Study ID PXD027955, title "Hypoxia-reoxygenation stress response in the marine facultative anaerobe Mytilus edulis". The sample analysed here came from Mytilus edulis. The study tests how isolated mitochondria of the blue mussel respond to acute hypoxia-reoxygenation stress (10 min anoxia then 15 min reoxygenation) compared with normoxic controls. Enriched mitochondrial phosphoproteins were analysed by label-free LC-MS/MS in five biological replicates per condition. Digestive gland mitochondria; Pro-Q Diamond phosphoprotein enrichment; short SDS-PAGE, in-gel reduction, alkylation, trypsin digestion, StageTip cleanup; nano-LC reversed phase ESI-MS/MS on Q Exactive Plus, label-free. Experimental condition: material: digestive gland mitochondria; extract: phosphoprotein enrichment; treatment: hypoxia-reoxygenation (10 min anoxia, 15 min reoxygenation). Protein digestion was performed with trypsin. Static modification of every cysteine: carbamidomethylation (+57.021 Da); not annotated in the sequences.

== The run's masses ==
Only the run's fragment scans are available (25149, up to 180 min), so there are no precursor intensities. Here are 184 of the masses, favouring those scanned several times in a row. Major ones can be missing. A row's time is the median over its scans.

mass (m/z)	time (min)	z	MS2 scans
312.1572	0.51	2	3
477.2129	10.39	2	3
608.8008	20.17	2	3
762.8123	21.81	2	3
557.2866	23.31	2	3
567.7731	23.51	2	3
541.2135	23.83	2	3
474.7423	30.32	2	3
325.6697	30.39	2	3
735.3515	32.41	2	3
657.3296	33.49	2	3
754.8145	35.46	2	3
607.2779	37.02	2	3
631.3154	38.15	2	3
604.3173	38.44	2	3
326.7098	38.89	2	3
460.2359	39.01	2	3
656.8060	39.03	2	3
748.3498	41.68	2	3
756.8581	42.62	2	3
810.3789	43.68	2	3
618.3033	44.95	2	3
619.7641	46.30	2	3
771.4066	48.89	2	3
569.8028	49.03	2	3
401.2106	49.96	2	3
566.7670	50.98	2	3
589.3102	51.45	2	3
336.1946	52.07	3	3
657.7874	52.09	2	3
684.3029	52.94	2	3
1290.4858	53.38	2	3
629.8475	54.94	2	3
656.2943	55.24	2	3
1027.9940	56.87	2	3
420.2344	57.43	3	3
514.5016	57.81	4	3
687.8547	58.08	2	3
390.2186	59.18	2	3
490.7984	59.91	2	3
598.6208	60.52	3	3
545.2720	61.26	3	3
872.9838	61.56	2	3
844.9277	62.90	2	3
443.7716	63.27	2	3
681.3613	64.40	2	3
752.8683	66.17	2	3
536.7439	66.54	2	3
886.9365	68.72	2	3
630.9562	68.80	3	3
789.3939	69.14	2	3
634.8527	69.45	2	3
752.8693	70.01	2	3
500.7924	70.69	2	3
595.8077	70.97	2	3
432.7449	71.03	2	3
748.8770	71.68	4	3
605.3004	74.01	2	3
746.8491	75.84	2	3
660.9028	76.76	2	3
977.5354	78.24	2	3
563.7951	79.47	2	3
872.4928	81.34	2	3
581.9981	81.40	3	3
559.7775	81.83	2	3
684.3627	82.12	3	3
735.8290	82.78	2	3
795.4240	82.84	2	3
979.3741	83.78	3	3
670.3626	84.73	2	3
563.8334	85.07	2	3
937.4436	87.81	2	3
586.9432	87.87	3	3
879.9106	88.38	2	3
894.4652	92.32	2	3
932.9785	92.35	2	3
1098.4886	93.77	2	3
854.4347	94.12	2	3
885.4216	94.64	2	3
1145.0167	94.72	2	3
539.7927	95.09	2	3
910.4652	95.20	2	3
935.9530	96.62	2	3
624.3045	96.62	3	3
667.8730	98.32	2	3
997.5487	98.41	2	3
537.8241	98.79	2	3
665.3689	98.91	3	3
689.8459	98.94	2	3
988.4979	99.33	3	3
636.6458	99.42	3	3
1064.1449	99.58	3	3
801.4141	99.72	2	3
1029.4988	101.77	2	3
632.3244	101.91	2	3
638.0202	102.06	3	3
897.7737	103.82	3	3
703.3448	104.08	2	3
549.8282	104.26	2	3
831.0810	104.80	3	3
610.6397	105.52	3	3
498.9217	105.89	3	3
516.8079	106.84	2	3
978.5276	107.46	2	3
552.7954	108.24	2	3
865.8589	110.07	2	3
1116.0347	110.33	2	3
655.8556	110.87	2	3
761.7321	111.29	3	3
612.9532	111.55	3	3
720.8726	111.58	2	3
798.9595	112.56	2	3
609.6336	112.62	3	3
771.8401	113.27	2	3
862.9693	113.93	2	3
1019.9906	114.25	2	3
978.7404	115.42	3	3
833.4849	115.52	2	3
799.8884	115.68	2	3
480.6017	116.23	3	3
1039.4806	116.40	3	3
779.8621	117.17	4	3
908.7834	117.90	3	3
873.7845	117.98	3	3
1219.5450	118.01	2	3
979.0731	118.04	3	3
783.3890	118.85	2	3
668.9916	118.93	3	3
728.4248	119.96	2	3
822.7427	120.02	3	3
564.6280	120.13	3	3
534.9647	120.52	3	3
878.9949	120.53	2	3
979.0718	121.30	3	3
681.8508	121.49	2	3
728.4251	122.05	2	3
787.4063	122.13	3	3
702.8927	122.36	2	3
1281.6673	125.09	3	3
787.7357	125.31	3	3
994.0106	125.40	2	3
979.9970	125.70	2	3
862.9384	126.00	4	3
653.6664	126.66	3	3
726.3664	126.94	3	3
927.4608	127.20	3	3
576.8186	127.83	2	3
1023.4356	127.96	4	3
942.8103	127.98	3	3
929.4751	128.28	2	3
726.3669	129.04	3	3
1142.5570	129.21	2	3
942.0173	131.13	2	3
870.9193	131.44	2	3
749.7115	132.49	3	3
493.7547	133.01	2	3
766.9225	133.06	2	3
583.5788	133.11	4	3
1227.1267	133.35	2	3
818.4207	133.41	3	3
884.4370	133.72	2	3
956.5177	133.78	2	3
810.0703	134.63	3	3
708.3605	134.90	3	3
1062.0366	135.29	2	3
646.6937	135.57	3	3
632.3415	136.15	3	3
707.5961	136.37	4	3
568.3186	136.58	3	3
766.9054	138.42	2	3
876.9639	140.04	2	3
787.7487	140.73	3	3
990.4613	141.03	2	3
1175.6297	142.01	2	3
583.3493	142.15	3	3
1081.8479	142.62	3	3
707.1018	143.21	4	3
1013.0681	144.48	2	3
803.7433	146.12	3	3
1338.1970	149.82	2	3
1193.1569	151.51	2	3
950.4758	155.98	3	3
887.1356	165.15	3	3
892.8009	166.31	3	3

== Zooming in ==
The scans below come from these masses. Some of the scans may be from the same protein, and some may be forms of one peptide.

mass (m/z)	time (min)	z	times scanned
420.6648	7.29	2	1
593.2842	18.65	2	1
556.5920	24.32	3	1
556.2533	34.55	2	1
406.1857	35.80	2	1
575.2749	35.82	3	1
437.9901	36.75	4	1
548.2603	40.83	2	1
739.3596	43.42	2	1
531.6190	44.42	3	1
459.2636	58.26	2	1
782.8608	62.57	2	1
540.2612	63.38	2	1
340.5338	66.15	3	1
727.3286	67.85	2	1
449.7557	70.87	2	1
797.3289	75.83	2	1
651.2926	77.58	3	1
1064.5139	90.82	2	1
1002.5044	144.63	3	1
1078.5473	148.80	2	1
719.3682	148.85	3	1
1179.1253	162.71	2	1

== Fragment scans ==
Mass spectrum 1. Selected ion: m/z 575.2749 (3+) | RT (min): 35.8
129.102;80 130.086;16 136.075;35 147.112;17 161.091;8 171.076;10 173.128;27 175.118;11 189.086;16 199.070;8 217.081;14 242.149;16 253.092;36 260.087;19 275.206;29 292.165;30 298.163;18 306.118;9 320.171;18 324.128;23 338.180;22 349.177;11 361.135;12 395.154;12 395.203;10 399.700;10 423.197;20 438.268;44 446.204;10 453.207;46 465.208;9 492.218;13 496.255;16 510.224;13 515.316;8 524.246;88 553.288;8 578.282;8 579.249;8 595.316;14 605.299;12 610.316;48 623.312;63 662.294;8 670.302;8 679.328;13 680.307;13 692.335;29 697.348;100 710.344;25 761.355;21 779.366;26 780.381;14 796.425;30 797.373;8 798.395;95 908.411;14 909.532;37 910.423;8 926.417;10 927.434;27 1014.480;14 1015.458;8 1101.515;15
Ions assigned:
175.118: y1
338.180: y2
395.203: y3
510.224: y4
623.312: y5
710.344: y6
1014.480: b8
1101.515: b9
320.171: y2-H2O
492.218: y4-H2O
605.299: y5-H2O
692.335: y6-H2O
136.075: Imm-Y
Candidate peptides:
  (pyro)-QIWETMKNSLDGYR 90%

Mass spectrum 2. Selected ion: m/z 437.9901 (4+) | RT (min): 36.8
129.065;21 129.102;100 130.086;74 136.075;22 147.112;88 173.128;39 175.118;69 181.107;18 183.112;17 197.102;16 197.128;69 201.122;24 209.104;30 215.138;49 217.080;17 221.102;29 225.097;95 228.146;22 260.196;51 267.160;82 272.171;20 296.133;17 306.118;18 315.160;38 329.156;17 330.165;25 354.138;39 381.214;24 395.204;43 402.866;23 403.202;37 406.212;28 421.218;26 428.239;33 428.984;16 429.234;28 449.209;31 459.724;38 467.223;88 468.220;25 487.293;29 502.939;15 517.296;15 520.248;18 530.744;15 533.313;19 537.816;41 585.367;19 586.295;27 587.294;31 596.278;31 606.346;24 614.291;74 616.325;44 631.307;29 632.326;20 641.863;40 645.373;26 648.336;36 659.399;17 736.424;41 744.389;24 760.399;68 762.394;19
Ions assigned:
175.118: y1
533.313: y4
267.160: y4 2+
648.336: y5
381.214: y6 2+
487.293: y8 2+
537.816: y9 2+
606.346: y10 2+
641.863: y11 2+
428.239: y11 3+
502.939: y13 3+
330.165: b3
467.223: b4
406.212: b11 3+
631.307: y5-NH3
744.389: y6-NH3
449.209: b4-H2O
520.248: b5-H2O
329.156: b6-H2O 2+
215.138: a2
296.133: internal SHA
Candidate peptides:
  EISHAHTVLIDTTRR 99%

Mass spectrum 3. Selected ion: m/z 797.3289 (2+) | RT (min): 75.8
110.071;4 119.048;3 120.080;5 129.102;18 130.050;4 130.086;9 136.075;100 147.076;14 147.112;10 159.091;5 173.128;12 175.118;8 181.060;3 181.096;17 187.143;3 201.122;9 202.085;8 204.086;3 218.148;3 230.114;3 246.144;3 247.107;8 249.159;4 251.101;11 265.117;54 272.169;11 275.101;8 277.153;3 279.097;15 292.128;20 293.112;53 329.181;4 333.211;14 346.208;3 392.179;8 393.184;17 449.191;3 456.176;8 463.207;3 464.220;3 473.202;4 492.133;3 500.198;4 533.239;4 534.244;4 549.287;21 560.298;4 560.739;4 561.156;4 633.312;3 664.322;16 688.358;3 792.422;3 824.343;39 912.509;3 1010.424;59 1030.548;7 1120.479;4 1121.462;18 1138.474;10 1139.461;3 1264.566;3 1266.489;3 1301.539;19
Ions assigned:
147.112: y1
333.211: y3
549.287: y5
664.322: y6
824.343: y7
1010.424: y8
1138.474: y9
1301.539: y10
293.112: b2
456.176: b3
129.102: y1-H2O
130.086: y1-NH3
1120.479: y9-H2O
1121.462: y9-NH3
560.739: y9-H2O 2+
275.101: b2-H2O
265.117: a2
292.128: internal YQ
136.075: Imm-Y
159.091: Imm-W
Candidate peptides:
  YEYQWCDTDSVK 99%

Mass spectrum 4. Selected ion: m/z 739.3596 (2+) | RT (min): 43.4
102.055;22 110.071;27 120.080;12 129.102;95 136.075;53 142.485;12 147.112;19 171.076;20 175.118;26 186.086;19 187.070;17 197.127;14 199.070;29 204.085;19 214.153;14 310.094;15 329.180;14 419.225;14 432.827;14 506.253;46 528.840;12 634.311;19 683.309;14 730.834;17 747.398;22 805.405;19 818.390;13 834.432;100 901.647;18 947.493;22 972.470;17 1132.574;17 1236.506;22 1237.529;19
Ions assigned:
147.112: y1
419.225: y4
506.253: y5
634.311: y6
747.398: y7
834.432: y8
1132.574: y11
972.470: b9
129.102: y1-H2O
199.070: b2-H2O
102.055: a1
730.834: parent-NH3 2+
329.180: internal QIS
Candidate peptides:
  ESEGQISLQSGTNK 99%

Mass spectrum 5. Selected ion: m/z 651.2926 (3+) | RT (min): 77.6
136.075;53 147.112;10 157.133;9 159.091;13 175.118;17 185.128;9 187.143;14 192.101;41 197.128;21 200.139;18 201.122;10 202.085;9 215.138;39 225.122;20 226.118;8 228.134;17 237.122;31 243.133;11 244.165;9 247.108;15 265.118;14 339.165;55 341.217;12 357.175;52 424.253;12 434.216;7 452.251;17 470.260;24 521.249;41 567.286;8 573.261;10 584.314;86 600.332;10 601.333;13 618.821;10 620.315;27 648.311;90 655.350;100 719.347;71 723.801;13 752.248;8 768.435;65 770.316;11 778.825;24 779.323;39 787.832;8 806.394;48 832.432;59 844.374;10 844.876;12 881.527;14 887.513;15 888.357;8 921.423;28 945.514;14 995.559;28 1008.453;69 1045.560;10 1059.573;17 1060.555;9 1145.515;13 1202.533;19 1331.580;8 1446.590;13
Ions assigned:
175.118: y1
434.216: y3
521.249: y4
620.315: y5
806.394: y6
921.423: y7
1008.453: y8
1145.515: y9
573.261: y9 2+
1202.533: y10
1331.580: y11
1446.590: y12
723.801: y12 2+
787.832: y13 2+
844.374: y14 2+
265.118: b2
778.825: y13-H2O 2+
779.323: y13-NH3 2+
247.108: b2-H2O
237.122: a2
357.175: internal IQD
136.075: Imm-Y
159.091: Imm-W
844.876: y14 2+ M+1
Candidate peptides:
  YTIQDEGHSDWVSCVR 99%

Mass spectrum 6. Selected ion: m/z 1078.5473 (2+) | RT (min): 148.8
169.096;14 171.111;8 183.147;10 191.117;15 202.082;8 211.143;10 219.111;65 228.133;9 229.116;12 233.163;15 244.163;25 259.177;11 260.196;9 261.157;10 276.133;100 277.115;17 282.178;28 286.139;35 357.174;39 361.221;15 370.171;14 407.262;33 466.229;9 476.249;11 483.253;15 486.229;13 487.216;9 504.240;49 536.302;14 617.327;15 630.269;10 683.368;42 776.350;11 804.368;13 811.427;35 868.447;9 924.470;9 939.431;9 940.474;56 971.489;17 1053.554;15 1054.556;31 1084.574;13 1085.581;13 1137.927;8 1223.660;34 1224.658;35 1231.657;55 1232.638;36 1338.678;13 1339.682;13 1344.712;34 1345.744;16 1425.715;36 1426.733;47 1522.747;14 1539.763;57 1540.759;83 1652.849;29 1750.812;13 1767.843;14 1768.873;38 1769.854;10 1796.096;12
Ions assigned:
260.196: y2
407.262: y3
536.302: y4
683.368: y5
811.427: y6
940.474: y7
1053.554: y8
1223.660: y10
1338.678: y11
1425.715: y12
1539.763: y13
1652.849: y14
1767.843: y15
219.111: b2
276.133: b3
504.240: b5
617.327: b6
1522.747: y13-NH3
1750.812: y15-NH3
486.229: b5-H2O
191.117: a2
476.249: a5
171.111: internal GL
202.082: internal NS
228.133: internal IN
229.116: internal LD
233.163: internal FI-CO
261.157: internal FI
277.115: internal FE
286.139: internal GLD
357.174: internal AGLD
1224.658: y10 M+1
1339.682: y11 M+1
1540.759: y13 M+1
Candidate peptides:
  FAGLDINSDGLIEQFEFIK 99%

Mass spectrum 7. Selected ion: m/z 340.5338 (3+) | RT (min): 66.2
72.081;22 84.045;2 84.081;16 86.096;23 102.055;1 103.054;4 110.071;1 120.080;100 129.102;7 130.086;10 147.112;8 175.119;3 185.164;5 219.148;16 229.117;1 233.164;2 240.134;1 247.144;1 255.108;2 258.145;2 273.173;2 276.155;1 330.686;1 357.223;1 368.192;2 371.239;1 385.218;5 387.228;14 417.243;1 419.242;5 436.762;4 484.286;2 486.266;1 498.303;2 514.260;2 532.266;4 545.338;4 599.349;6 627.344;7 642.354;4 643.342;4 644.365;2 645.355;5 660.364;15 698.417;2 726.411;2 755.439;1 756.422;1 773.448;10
Ions assigned:
147.112: y1
276.155: y2
545.338: y4
273.173: y4 2+
660.364: y5
330.686: y5 2+
773.448: y6
387.228: y6 2+
436.762: y7 2+
247.144: b2
129.102: y1-H2O
130.086: y1-NH3
258.145: y2-H2O
642.354: y5-H2O
643.342: y5-NH3
755.439: y6-H2O
756.422: y6-NH3
219.148: a2
229.117: internal LD
385.218: internal LDR
484.286: internal VLDR
498.303: internal LDRL
514.260: internal DRLE
72.081: Imm-V
84.045: Imm-E-H2O
84.081: Imm-K-NH3
86.096: Imm-L/I
102.055: Imm-E
120.080: Imm-F
Candidate peptides:
  FVLDRLEK 99%

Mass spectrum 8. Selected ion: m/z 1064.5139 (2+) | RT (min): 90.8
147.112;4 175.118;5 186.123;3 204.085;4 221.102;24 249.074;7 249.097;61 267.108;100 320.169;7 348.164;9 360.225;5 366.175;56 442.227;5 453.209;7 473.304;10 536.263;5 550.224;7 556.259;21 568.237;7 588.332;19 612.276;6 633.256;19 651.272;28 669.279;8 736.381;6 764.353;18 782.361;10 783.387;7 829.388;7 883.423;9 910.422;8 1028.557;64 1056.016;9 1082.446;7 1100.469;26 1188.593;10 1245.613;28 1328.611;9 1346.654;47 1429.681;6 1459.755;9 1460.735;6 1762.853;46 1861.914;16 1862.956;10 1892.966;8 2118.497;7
Ions assigned:
147.112: y1
360.225: y3
473.304: y4
588.332: y5
1028.557: y9
1188.593: y10
1245.613: y11
1346.654: y12
1459.755: y13
1762.853: y16
1861.914: y17
267.108: b2
366.175: b3
453.209: b4
568.237: b5
669.279: b6
782.361: b7
883.423: b8
1100.469: b10
249.097: b2-H2O
348.164: b3-H2O
550.224: b5-H2O
651.272: b6-H2O
764.353: b7-H2O
1082.446: b10-H2O
1056.016: parent-NH3 2+
442.227: internal DLNV
556.259: internal PTLED
Candidate peptides:
  EHVSDTLTGCPTLEDLNVK 99%

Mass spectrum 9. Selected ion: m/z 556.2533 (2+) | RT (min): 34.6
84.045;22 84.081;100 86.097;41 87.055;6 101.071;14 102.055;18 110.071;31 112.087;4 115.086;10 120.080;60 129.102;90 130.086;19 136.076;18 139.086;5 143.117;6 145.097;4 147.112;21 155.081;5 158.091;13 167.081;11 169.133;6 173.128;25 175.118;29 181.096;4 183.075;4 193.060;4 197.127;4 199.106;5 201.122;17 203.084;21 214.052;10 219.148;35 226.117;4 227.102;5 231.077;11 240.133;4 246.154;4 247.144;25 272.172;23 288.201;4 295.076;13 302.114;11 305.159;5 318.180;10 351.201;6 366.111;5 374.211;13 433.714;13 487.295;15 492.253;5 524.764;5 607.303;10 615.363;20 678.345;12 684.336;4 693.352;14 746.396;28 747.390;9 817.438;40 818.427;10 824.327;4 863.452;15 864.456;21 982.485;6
Ions assigned:
175.118: y1
246.154: y2
374.211: y4
487.295: y5
615.363: y6
746.396: y7
817.438: y8
295.076: b2
366.111: b3
158.091: y1-NH3
231.077: b2-CH4SO
302.114: b3-CH4SO
84.045: Imm-Q-NH3
86.097: Imm-L/I
101.071: Imm-Q
112.087: Imm-R-NH3
Candidate peptides:
  M(ox)M(ox)AMQIAGAR 90%

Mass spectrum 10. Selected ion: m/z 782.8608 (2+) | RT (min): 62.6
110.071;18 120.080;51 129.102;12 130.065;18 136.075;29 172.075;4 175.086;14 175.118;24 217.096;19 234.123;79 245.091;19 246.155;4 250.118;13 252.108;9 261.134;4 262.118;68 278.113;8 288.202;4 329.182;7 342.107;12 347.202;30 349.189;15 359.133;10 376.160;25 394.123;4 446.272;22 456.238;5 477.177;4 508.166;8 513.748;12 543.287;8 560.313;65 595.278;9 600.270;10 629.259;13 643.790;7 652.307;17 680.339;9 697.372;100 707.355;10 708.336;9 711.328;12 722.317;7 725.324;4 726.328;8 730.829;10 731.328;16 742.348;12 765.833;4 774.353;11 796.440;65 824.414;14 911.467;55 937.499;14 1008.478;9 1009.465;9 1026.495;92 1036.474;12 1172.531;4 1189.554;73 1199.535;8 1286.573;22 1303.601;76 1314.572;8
Ions assigned:
175.118: y1
246.155: y2
347.202: y3
446.272: y4
560.313: y5
697.372: y6
349.189: y6 2+
796.440: y7
911.467: y8
456.238: y8 2+
1026.495: y9
513.748: y9 2+
1189.554: y10
595.278: y10 2+
1303.601: y11
652.307: y11 2+
262.118: b2
376.160: b3
543.287: y5-NH3
680.339: y6-NH3
1008.478: y9-H2O
1009.465: y9-NH3
1172.531: y10-NH3
1286.573: y11-NH3
643.790: y11-NH3 2+
245.091: b2-NH3
359.133: b3-NH3
234.123: a2
250.118: internal NY-CO
252.108: internal HN
278.113: internal NY
394.123: internal YDD
508.166: internal NYDD
110.071: Imm-H
120.080: Imm-F
136.075: Imm-Y
Candidate peptides:
  NFNYDDVHNVTAR 99%
Probably co-isolated: VYDNHILSYDQAK (2+), giving y6 711.328, b6 742.348, y7 824.414, y8 937.499

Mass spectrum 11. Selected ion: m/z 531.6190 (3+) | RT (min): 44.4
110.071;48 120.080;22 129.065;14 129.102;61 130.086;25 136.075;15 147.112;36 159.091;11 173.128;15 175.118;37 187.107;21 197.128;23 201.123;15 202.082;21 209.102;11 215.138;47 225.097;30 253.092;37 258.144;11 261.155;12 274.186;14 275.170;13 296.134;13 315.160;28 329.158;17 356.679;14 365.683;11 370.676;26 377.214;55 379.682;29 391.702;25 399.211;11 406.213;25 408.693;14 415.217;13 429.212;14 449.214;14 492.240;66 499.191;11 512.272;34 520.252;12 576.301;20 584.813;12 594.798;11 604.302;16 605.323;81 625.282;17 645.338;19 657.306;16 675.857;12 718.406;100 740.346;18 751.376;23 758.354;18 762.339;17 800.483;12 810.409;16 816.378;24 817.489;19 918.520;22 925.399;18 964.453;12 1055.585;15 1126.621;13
Against scan 2, the neutral mass is about 156.10 Da lighter. Recurring here: that scan's y1. Shifted by that mass: scan 2's y4 to 377.214 (y3 here), y5 to 492.240 (y4 here).
Ions assigned:
175.118: y1
377.214: y3
492.240: y4
605.323: y5
718.406: y6
918.520: y8
1055.585: y9
1126.621: y10
675.857: y12 2+
449.214: b4-H2O
520.252: b5-H2O
657.306: b6-H2O
329.158: b6-H2O 2+
758.354: b7-H2O
379.682: b7-H2O 2+
429.212: b8-H2O 2+
215.138: a2
173.128: internal IS-CO
201.123: internal IS
209.102: internal HA
225.097: internal SH
296.134: internal SHA
110.071: Imm-H
Candidate peptides:
  EISHAHTVLIDTTR 99%

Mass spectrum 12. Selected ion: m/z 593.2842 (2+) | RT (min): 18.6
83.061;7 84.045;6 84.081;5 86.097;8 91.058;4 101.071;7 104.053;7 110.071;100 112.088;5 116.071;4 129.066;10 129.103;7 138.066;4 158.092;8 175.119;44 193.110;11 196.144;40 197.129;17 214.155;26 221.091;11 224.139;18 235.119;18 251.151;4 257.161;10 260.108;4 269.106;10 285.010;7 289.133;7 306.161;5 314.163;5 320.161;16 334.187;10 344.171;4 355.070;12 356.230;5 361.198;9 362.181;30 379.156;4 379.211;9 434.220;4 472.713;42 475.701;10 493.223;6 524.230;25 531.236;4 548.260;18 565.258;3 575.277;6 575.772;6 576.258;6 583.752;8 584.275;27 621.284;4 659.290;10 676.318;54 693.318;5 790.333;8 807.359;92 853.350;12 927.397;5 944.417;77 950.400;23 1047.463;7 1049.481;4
Ions assigned:
175.119: y1
306.161: y2
434.220: y3
548.260: y4
676.318: y5
807.359: y6
944.417: y7
472.713: y7 2+
379.211: b3
158.092: y1-NH3
289.133: y2-NH3
531.236: y4-NH3
659.290: y5-NH3
790.333: y6-NH3
927.397: y7-NH3
224.139: b2-H2O
361.198: b3-H2O
362.181: b3-NH3
493.223: b4-NH3
621.284: b5-NH3
101.071: a1
214.155: a2
584.275: parent-H2O 2+
251.151: internal IH
260.108: internal MQ
269.106: internal HM
84.045: Imm-Q-NH3
86.097: Imm-L/I
104.053: Imm-M
110.071: Imm-H
112.088: Imm-R-NH3
Candidate peptides:
  QIHMQNQMR 99%

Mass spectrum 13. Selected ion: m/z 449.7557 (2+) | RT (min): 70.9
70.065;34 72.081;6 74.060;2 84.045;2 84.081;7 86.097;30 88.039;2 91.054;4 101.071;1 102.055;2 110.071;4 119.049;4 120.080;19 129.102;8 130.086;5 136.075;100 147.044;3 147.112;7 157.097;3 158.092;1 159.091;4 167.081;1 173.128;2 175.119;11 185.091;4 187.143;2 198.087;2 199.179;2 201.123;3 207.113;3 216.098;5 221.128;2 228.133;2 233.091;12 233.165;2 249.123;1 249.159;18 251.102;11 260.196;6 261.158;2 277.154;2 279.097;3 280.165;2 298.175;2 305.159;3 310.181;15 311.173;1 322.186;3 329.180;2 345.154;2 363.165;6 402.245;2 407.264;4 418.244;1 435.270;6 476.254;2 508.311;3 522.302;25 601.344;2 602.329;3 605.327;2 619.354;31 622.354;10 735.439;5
Ions assigned:
147.112: y1
260.196: y2
407.264: y3
508.311: y4
622.354: y5
735.439: y6
277.154: b2
129.102: y1-H2O
130.086: y1-NH3
605.327: y5-NH3
249.159: a2
198.087: internal NT-H2O
216.098: internal NT
221.128: internal TF-CO
228.133: internal LN
233.165: internal FL-CO
249.123: internal TF
261.158: internal FL
329.180: internal LNT
345.154: internal NTF-H2O
363.165: internal NTF
74.060: Imm-T
84.081: Imm-K-NH3
86.097: Imm-L/I
120.080: Imm-F
136.075: Imm-Y
Candidate peptides:
  YLNTFLK 98%

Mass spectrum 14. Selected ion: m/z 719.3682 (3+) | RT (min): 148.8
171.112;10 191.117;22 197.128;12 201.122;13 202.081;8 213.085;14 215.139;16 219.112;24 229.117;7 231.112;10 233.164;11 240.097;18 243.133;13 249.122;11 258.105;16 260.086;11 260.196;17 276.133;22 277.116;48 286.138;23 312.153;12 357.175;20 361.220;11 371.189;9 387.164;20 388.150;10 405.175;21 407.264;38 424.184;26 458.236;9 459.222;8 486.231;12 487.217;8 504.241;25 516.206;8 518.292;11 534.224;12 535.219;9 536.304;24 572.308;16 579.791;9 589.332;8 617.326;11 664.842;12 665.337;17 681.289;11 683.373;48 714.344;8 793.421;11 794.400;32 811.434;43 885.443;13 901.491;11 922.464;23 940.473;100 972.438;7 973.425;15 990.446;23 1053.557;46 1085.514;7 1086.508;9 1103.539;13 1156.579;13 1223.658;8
The same neutral mass as scan 6, at another charge and at about the same time. The peaks in common include that scan's y2, y3, y4, y5, y6, y7, y8 and y10.
Ions assigned:
260.196: y2
407.264: y3
536.304: y4
683.373: y5
811.434: y6
940.473: y7
1053.557: y8
1223.658: y10
219.112: b2
276.133: b3
504.241: b5
617.326: b6
990.446: b10
1103.539: b11
518.292: y4-H2O
793.421: y6-H2O
794.400: y6-NH3
922.464: y7-H2O
486.231: b5-H2O
714.344: b7-NH3
972.438: b10-H2O
973.425: b10-NH3
1085.514: b11-H2O
1086.508: b11-NH3
191.117: a2
589.332: a6
171.112: internal GL
201.122: internal LD-CO
202.081: internal NS
215.139: internal IE-CO
229.117: internal LD
240.097: internal EQ-H2O
243.133: internal IE
249.122: internal FE-CO
258.105: internal EQ
260.086: internal SDG
277.116: internal FE
286.138: internal GLD
357.175: internal AGLD
371.189: internal IEQ
387.164: internal EQF-H2O
405.175: internal EQF
424.184: internal FEF
Candidate peptides:
  FAGLDINSDGLIEQFEFIK 99%

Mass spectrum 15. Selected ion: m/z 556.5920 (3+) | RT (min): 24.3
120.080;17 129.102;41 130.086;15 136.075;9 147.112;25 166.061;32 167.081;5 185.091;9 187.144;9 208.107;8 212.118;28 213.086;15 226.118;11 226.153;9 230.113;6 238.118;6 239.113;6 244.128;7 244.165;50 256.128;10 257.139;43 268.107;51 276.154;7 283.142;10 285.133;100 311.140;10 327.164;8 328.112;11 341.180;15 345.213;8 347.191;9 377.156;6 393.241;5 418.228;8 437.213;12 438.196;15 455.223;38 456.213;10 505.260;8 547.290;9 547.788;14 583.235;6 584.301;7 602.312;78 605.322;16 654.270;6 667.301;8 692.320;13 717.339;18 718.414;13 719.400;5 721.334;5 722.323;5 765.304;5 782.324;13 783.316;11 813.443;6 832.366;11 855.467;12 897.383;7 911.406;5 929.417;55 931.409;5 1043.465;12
Ions assigned:
147.112: y1
276.154: y2
347.191: y3
418.228: y4
505.260: y5
602.312: y6
717.339: y7
832.366: y8
929.417: y9
1043.465: y10
692.320: y13 2+
285.133: b2
129.102: y1-H2O
130.086: y1-NH3
244.128: y5-H2O 2+
584.301: y6-H2O
911.406: y9-H2O
721.334: b6-H2O
722.323: b6-NH3
257.139: a2
167.081: internal PS-H2O
185.091: internal PS
213.086: internal PD
230.113: internal SAA
238.118: internal PSA-H2O
256.128: internal PSA
327.164: internal PSAA
328.112: internal PDD
341.180: internal PDK
455.223: internal PDKN
583.235: internal PDDPSA
667.301: internal PDKNPD
120.080: Imm-F
Candidate peptides:
  FHPDKNPDDPSAAEK 99%

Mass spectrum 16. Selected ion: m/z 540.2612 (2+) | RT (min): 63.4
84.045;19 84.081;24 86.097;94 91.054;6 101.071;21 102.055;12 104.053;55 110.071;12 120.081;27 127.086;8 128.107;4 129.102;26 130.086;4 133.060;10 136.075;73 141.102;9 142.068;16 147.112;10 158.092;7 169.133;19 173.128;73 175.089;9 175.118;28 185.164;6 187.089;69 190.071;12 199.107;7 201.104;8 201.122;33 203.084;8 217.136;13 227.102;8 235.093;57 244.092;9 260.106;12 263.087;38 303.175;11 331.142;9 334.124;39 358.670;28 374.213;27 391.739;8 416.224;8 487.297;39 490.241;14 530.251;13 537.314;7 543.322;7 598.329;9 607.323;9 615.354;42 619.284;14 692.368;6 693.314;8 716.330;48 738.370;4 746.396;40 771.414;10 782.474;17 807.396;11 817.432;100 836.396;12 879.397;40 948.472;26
Relative to scan 9, this peptide measures about 31.98 Da lighter. Recurring here: that scan's y1, y4, y5, y6, y7 and y8. Shifted by that mass: that scan's b2 to 263.087, b3 to 334.124.
Ions assigned:
175.118: y1
303.175: y3
374.213: y4
487.297: y5
615.354: y6
746.396: y7
817.432: y8
948.472: y9
263.087: b2
334.124: b3
158.092: y1-NH3
598.329: y6-NH3
235.093: a2
175.089: internal MA-CO
203.084: internal MA
260.106: internal MQ
331.142: internal AMQ
84.045: Imm-Q-NH3
86.097: Imm-L/I
101.071: Imm-Q
104.053: Imm-M
Candidate peptides:
  MMAMQIAGAR 99%

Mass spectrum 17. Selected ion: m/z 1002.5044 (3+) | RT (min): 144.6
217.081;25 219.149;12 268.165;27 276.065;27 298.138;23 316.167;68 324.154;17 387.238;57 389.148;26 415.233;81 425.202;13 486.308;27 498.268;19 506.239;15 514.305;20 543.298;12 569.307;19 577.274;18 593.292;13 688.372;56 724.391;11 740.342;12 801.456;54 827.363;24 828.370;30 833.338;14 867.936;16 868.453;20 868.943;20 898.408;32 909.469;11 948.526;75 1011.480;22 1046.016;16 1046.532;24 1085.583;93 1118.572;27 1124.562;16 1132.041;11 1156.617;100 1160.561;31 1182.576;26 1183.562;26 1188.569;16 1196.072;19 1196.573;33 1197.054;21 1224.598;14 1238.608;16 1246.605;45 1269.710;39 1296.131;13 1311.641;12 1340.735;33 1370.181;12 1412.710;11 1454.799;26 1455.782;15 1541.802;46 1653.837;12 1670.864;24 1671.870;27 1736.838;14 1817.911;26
Ions assigned:
688.372: y6
801.456: y7
948.526: y8
1085.583: y9
543.298: y9 2+
1156.617: y10
1269.710: y11
1340.735: y12
1454.799: y13
1541.802: y14
1670.864: y15
1817.911: y16
909.469: y16 2+
1046.016: y18 2+
1132.041: y20 2+
1160.561: y21 2+
1196.072: y22 2+
1246.605: y23 2+
1296.131: y24 2+
268.165: b3
415.233: b4
514.305: b5
1188.569: b12
1653.837: y15-NH3
387.238: a4
486.308: a5
217.081: internal ES
276.065: internal DC
316.167: internal PAF
389.148: internal DCI
1196.573: y22 2+ M+1
1671.870: y15 M+1
Candidate peptides:
  VPAFVTAGGDCIFESNAIAHFLGNTQLR 99%

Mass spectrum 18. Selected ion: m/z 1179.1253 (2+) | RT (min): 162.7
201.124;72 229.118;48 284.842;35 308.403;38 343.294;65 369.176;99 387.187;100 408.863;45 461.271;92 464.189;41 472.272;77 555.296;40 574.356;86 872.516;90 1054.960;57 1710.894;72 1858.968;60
Ions assigned:
461.271: y4
574.356: y5
872.516: y8
1710.894: y15
229.118: b2
387.187: b4
369.176: b4-H2O
201.124: a2
Candidate peptides:
  DITGLFSFFDTLQNALLTNVK 90%

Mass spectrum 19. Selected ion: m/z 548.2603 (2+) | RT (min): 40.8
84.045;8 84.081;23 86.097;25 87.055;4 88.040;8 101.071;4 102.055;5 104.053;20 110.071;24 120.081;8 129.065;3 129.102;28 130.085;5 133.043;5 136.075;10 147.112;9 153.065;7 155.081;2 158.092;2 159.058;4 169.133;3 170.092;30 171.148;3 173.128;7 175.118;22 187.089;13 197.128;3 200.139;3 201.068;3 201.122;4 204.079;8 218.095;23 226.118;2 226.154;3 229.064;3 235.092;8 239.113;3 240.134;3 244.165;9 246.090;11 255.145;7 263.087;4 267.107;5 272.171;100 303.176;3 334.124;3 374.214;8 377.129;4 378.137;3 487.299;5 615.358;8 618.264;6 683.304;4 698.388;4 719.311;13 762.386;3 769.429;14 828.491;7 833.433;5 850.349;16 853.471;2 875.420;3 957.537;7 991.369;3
Relative to scan 9, the neutral mass is about 15.99 Da lighter. Recurring here: that scan's y1, y4, y5 and y6.
Ions assigned:
175.118: y1
303.176: y3
374.214: y4
487.299: y5
615.358: y6
762.386: y7
833.433: y8
263.087: b2
334.124: b3
850.349: b8
158.092: y1-NH3
698.388: y7-CH4SO
769.429: y8-CH4SO
235.092: a2
84.045: Imm-Q-NH3
86.097: Imm-L/I
101.071: Imm-Q
104.053: Imm-M
Candidate peptides:
  MMAM(ox)QIAGAR 99%

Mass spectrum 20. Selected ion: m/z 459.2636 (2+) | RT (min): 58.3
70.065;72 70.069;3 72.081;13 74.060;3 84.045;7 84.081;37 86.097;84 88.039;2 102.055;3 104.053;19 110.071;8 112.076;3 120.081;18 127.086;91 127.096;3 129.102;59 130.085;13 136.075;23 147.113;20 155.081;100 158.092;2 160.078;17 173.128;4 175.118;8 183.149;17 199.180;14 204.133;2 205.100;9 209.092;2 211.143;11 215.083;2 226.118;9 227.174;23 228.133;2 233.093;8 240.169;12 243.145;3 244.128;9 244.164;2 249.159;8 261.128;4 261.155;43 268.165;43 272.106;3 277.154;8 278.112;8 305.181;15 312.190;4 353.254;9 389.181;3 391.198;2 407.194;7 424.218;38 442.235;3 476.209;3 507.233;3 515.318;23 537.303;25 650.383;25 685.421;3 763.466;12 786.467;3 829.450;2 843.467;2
Ions assigned:
147.113: y1
204.133: y2
305.181: y3
515.318: y5
685.421: y7
786.467: y8
233.093: b2
129.102: y1-H2O
130.085: y1-NH3
249.159: y5-H2O 2+
215.083: b2-H2O
272.106: b3-H2O
205.100: a2
312.190: internal PIT
70.065: Imm-P
74.060: Imm-T
84.081: Imm-K-NH3
86.097: Imm-L/I
104.053: Imm-M
Candidate peptides:
  MTGLPITGK 70%
  something unlisted 30%
Probably co-isolated: GPLIIYNK (2+), giving b2 155.081, y2 261.155, b3 268.165, y3 424.218, y4 537.303, y5 650.383, y6 763.466

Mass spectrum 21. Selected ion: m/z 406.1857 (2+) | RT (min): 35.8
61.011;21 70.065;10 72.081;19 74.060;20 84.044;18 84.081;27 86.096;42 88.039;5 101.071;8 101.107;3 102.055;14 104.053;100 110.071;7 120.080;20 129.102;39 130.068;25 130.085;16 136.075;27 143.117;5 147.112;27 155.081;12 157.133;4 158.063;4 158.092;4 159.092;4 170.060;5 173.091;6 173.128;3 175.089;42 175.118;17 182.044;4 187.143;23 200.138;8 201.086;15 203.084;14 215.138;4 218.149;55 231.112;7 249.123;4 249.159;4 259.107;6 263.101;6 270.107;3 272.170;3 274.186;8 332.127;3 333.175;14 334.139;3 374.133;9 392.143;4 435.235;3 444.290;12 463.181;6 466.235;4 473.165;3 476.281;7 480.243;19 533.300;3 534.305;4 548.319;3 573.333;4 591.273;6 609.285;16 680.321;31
Ions assigned:
147.112: y1
218.149: y2
333.175: y3
480.243: y4
609.285: y5
680.321: y6
203.084: b2
332.127: b3
129.102: y1-H2O
130.085: y1-NH3
200.138: y2-H2O
591.273: y5-H2O
175.089: a2
173.091: internal AE-CO
201.086: internal AE
263.101: internal FD
334.139: internal FDA
374.133: internal EFD-H2O
392.143: internal EFD
463.181: internal AEFD
84.044: Imm-E-H2O
84.081: Imm-K-NH3
88.039: Imm-D
101.107: Imm-K
102.055: Imm-E
104.053: Imm-M
120.080: Imm-F
Candidate peptides:
  MAEFDAK 99%

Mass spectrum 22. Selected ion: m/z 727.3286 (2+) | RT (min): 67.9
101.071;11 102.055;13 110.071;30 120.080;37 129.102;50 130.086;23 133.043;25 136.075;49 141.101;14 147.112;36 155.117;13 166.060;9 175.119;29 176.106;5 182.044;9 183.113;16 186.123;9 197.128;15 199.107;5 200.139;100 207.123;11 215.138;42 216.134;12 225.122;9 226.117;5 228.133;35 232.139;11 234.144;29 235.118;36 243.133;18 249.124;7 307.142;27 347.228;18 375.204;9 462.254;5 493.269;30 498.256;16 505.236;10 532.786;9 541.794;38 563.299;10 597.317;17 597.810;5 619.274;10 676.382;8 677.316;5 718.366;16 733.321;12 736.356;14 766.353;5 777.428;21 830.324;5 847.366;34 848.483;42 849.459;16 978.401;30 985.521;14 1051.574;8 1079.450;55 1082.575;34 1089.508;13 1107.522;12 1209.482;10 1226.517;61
Ions assigned: none made
Candidate peptides: unknown

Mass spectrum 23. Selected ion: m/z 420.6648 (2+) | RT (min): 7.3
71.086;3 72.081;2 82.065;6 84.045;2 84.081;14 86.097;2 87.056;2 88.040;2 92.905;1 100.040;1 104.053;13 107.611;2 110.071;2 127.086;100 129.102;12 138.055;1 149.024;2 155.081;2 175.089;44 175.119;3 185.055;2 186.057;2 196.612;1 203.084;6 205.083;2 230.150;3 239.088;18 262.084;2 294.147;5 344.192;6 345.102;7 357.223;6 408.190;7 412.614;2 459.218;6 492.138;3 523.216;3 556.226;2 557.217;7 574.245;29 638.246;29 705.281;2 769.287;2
Ions assigned:
294.147: y2
408.190: y3
523.216: y4
638.246: y5
769.287: y6
203.084: b2
129.102: y1-H2O
230.150: y2-CH4SO
344.192: y3-CH4SO
459.218: y4-CH4SO
574.245: y5-CH4SO
705.281: y6-CH4SO
175.089: a2
345.102: internal DDN
492.138: internal DDNM(ox)
84.081: Imm-K-NH3
87.056: Imm-N
88.040: Imm-D
104.053: Imm-M
Candidate peptides:
  AMDDNM(ox)K 99%

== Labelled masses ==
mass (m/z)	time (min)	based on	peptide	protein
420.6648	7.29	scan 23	AMDDNM(ox)K	Plasminogen receptor (KT) (A0A8S3QFW2)
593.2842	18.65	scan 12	QIHMQNQMR	Plasminogen receptor (KT) (A0A8S3QFW2)
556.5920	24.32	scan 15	FHPDKNPDDPSAAEK	DNAJC5 (A0A8S3RV80)
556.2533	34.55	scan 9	M(ox)M(ox)AMQIAGAR	Plasminogen receptor (KT) (A0A8S3QFW2)
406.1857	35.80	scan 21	MAEFDAK	Elongation factor 1-gamma (A0A8S3TL22)
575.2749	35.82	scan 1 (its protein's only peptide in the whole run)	(pyro)-QIWETMKNSLDGYR	Uncharacterized protein (A0A8S3V7D6) (rests on one peptide)
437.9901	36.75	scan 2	EISHAHTVLIDTTRR	DNAJC5 (A0A8S3RV80)
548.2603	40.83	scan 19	MMAM(ox)QIAGAR	Plasminogen receptor (KT) (A0A8S3QFW2)
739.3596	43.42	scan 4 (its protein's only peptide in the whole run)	ESEGQISLQSGTNK	Calponin (A0A8S3TXL1) (rests on one peptide)
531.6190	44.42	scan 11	EISHAHTVLIDTTR	DNAJC5 (A0A8S3RV80)
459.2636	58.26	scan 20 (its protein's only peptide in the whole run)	MTGLPITGK (uncertain)	MMP14 (A0A8S3U336), if the peptide is right (rests on one peptide)
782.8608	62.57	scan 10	NFNYDDVHNVTAR	NADH dehydrogenase [ubiquinone] 1 alpha subcomplex subunit 9, mitochondrial (A0A8S3R5Y8)
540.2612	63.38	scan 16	MMAMQIAGAR	Plasminogen receptor (KT) (A0A8S3QFW2)
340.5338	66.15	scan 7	FVLDRLEK	NADH dehydrogenase [ubiquinone] 1 alpha subcomplex subunit 9, mitochondrial (A0A8S3R5Y8)
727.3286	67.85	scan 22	unknown	-
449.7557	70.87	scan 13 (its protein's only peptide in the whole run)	YLNTFLK	PH-4 (A0A8S3U984) (rests on one peptide)
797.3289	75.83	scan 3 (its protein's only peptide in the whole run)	YEYQWCDTDSVK	MOB kinase activator 3B (A0A8S3TBP0) (rests on one peptide)
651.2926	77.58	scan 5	YTIQDEGHSDWVSCVR	Small ribosomal subunit protein RACK1 (A0A8S3QRJ7)
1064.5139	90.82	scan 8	EHVSDTLTGCPTLEDLNVK	NADH dehydrogenase [ubiquinone] 1 alpha subcomplex subunit 9, mitochondrial (A0A8S3R5Y8)
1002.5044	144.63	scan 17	VPAFVTAGGDCIFESNAIAHFLGNTQLR	Elongation factor 1-gamma (A0A8S3TL22)
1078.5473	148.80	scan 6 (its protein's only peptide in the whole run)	FAGLDINSDGLIEQFEFIK	Mytimycin (A0A8S3REY8) (rests on one peptide)
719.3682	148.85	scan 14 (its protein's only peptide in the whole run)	FAGLDINSDGLIEQFEFIK	Mytimycin (A0A8S3REY8) (rests on one peptide)
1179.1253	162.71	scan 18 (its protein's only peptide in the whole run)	DITGLFSFFDTLQNALLTNVK	Uncharacterized protein (A0A8S3SUQ1) (rests on one peptide)

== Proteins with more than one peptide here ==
- Scans 2, 11 and 15: 3 peptides of DNAJC5 (MEDL_24286, A0A8S3RV80). These scans cover residues 40-54 and 57-71 of its 213 residues.
- Scans 7, 8 and 10: 3 peptides of NADH dehydrogenase [ubiquinone] 1 alpha subcomplex subunit 9, mitochondrial (MEDL_16880, A0A8S3R5Y8). These scans cover residues 136-148 and 326-352 of its 397 residues.
- Scans 9, 12, 16, 19 and 23: 3 peptides of Plasminogen receptor (KT) (MEDL_8679, A0A8S3QFW2). These scans cover residues 8-14, 31-39 and 42-51 of its 153 residues.
- Scans 17 and 21: 2 peptides of Elongation factor 1-gamma (MEDL_43328, A0A8S3TL22). These scans cover residues 54-81 and 209-215 of its 408 residues.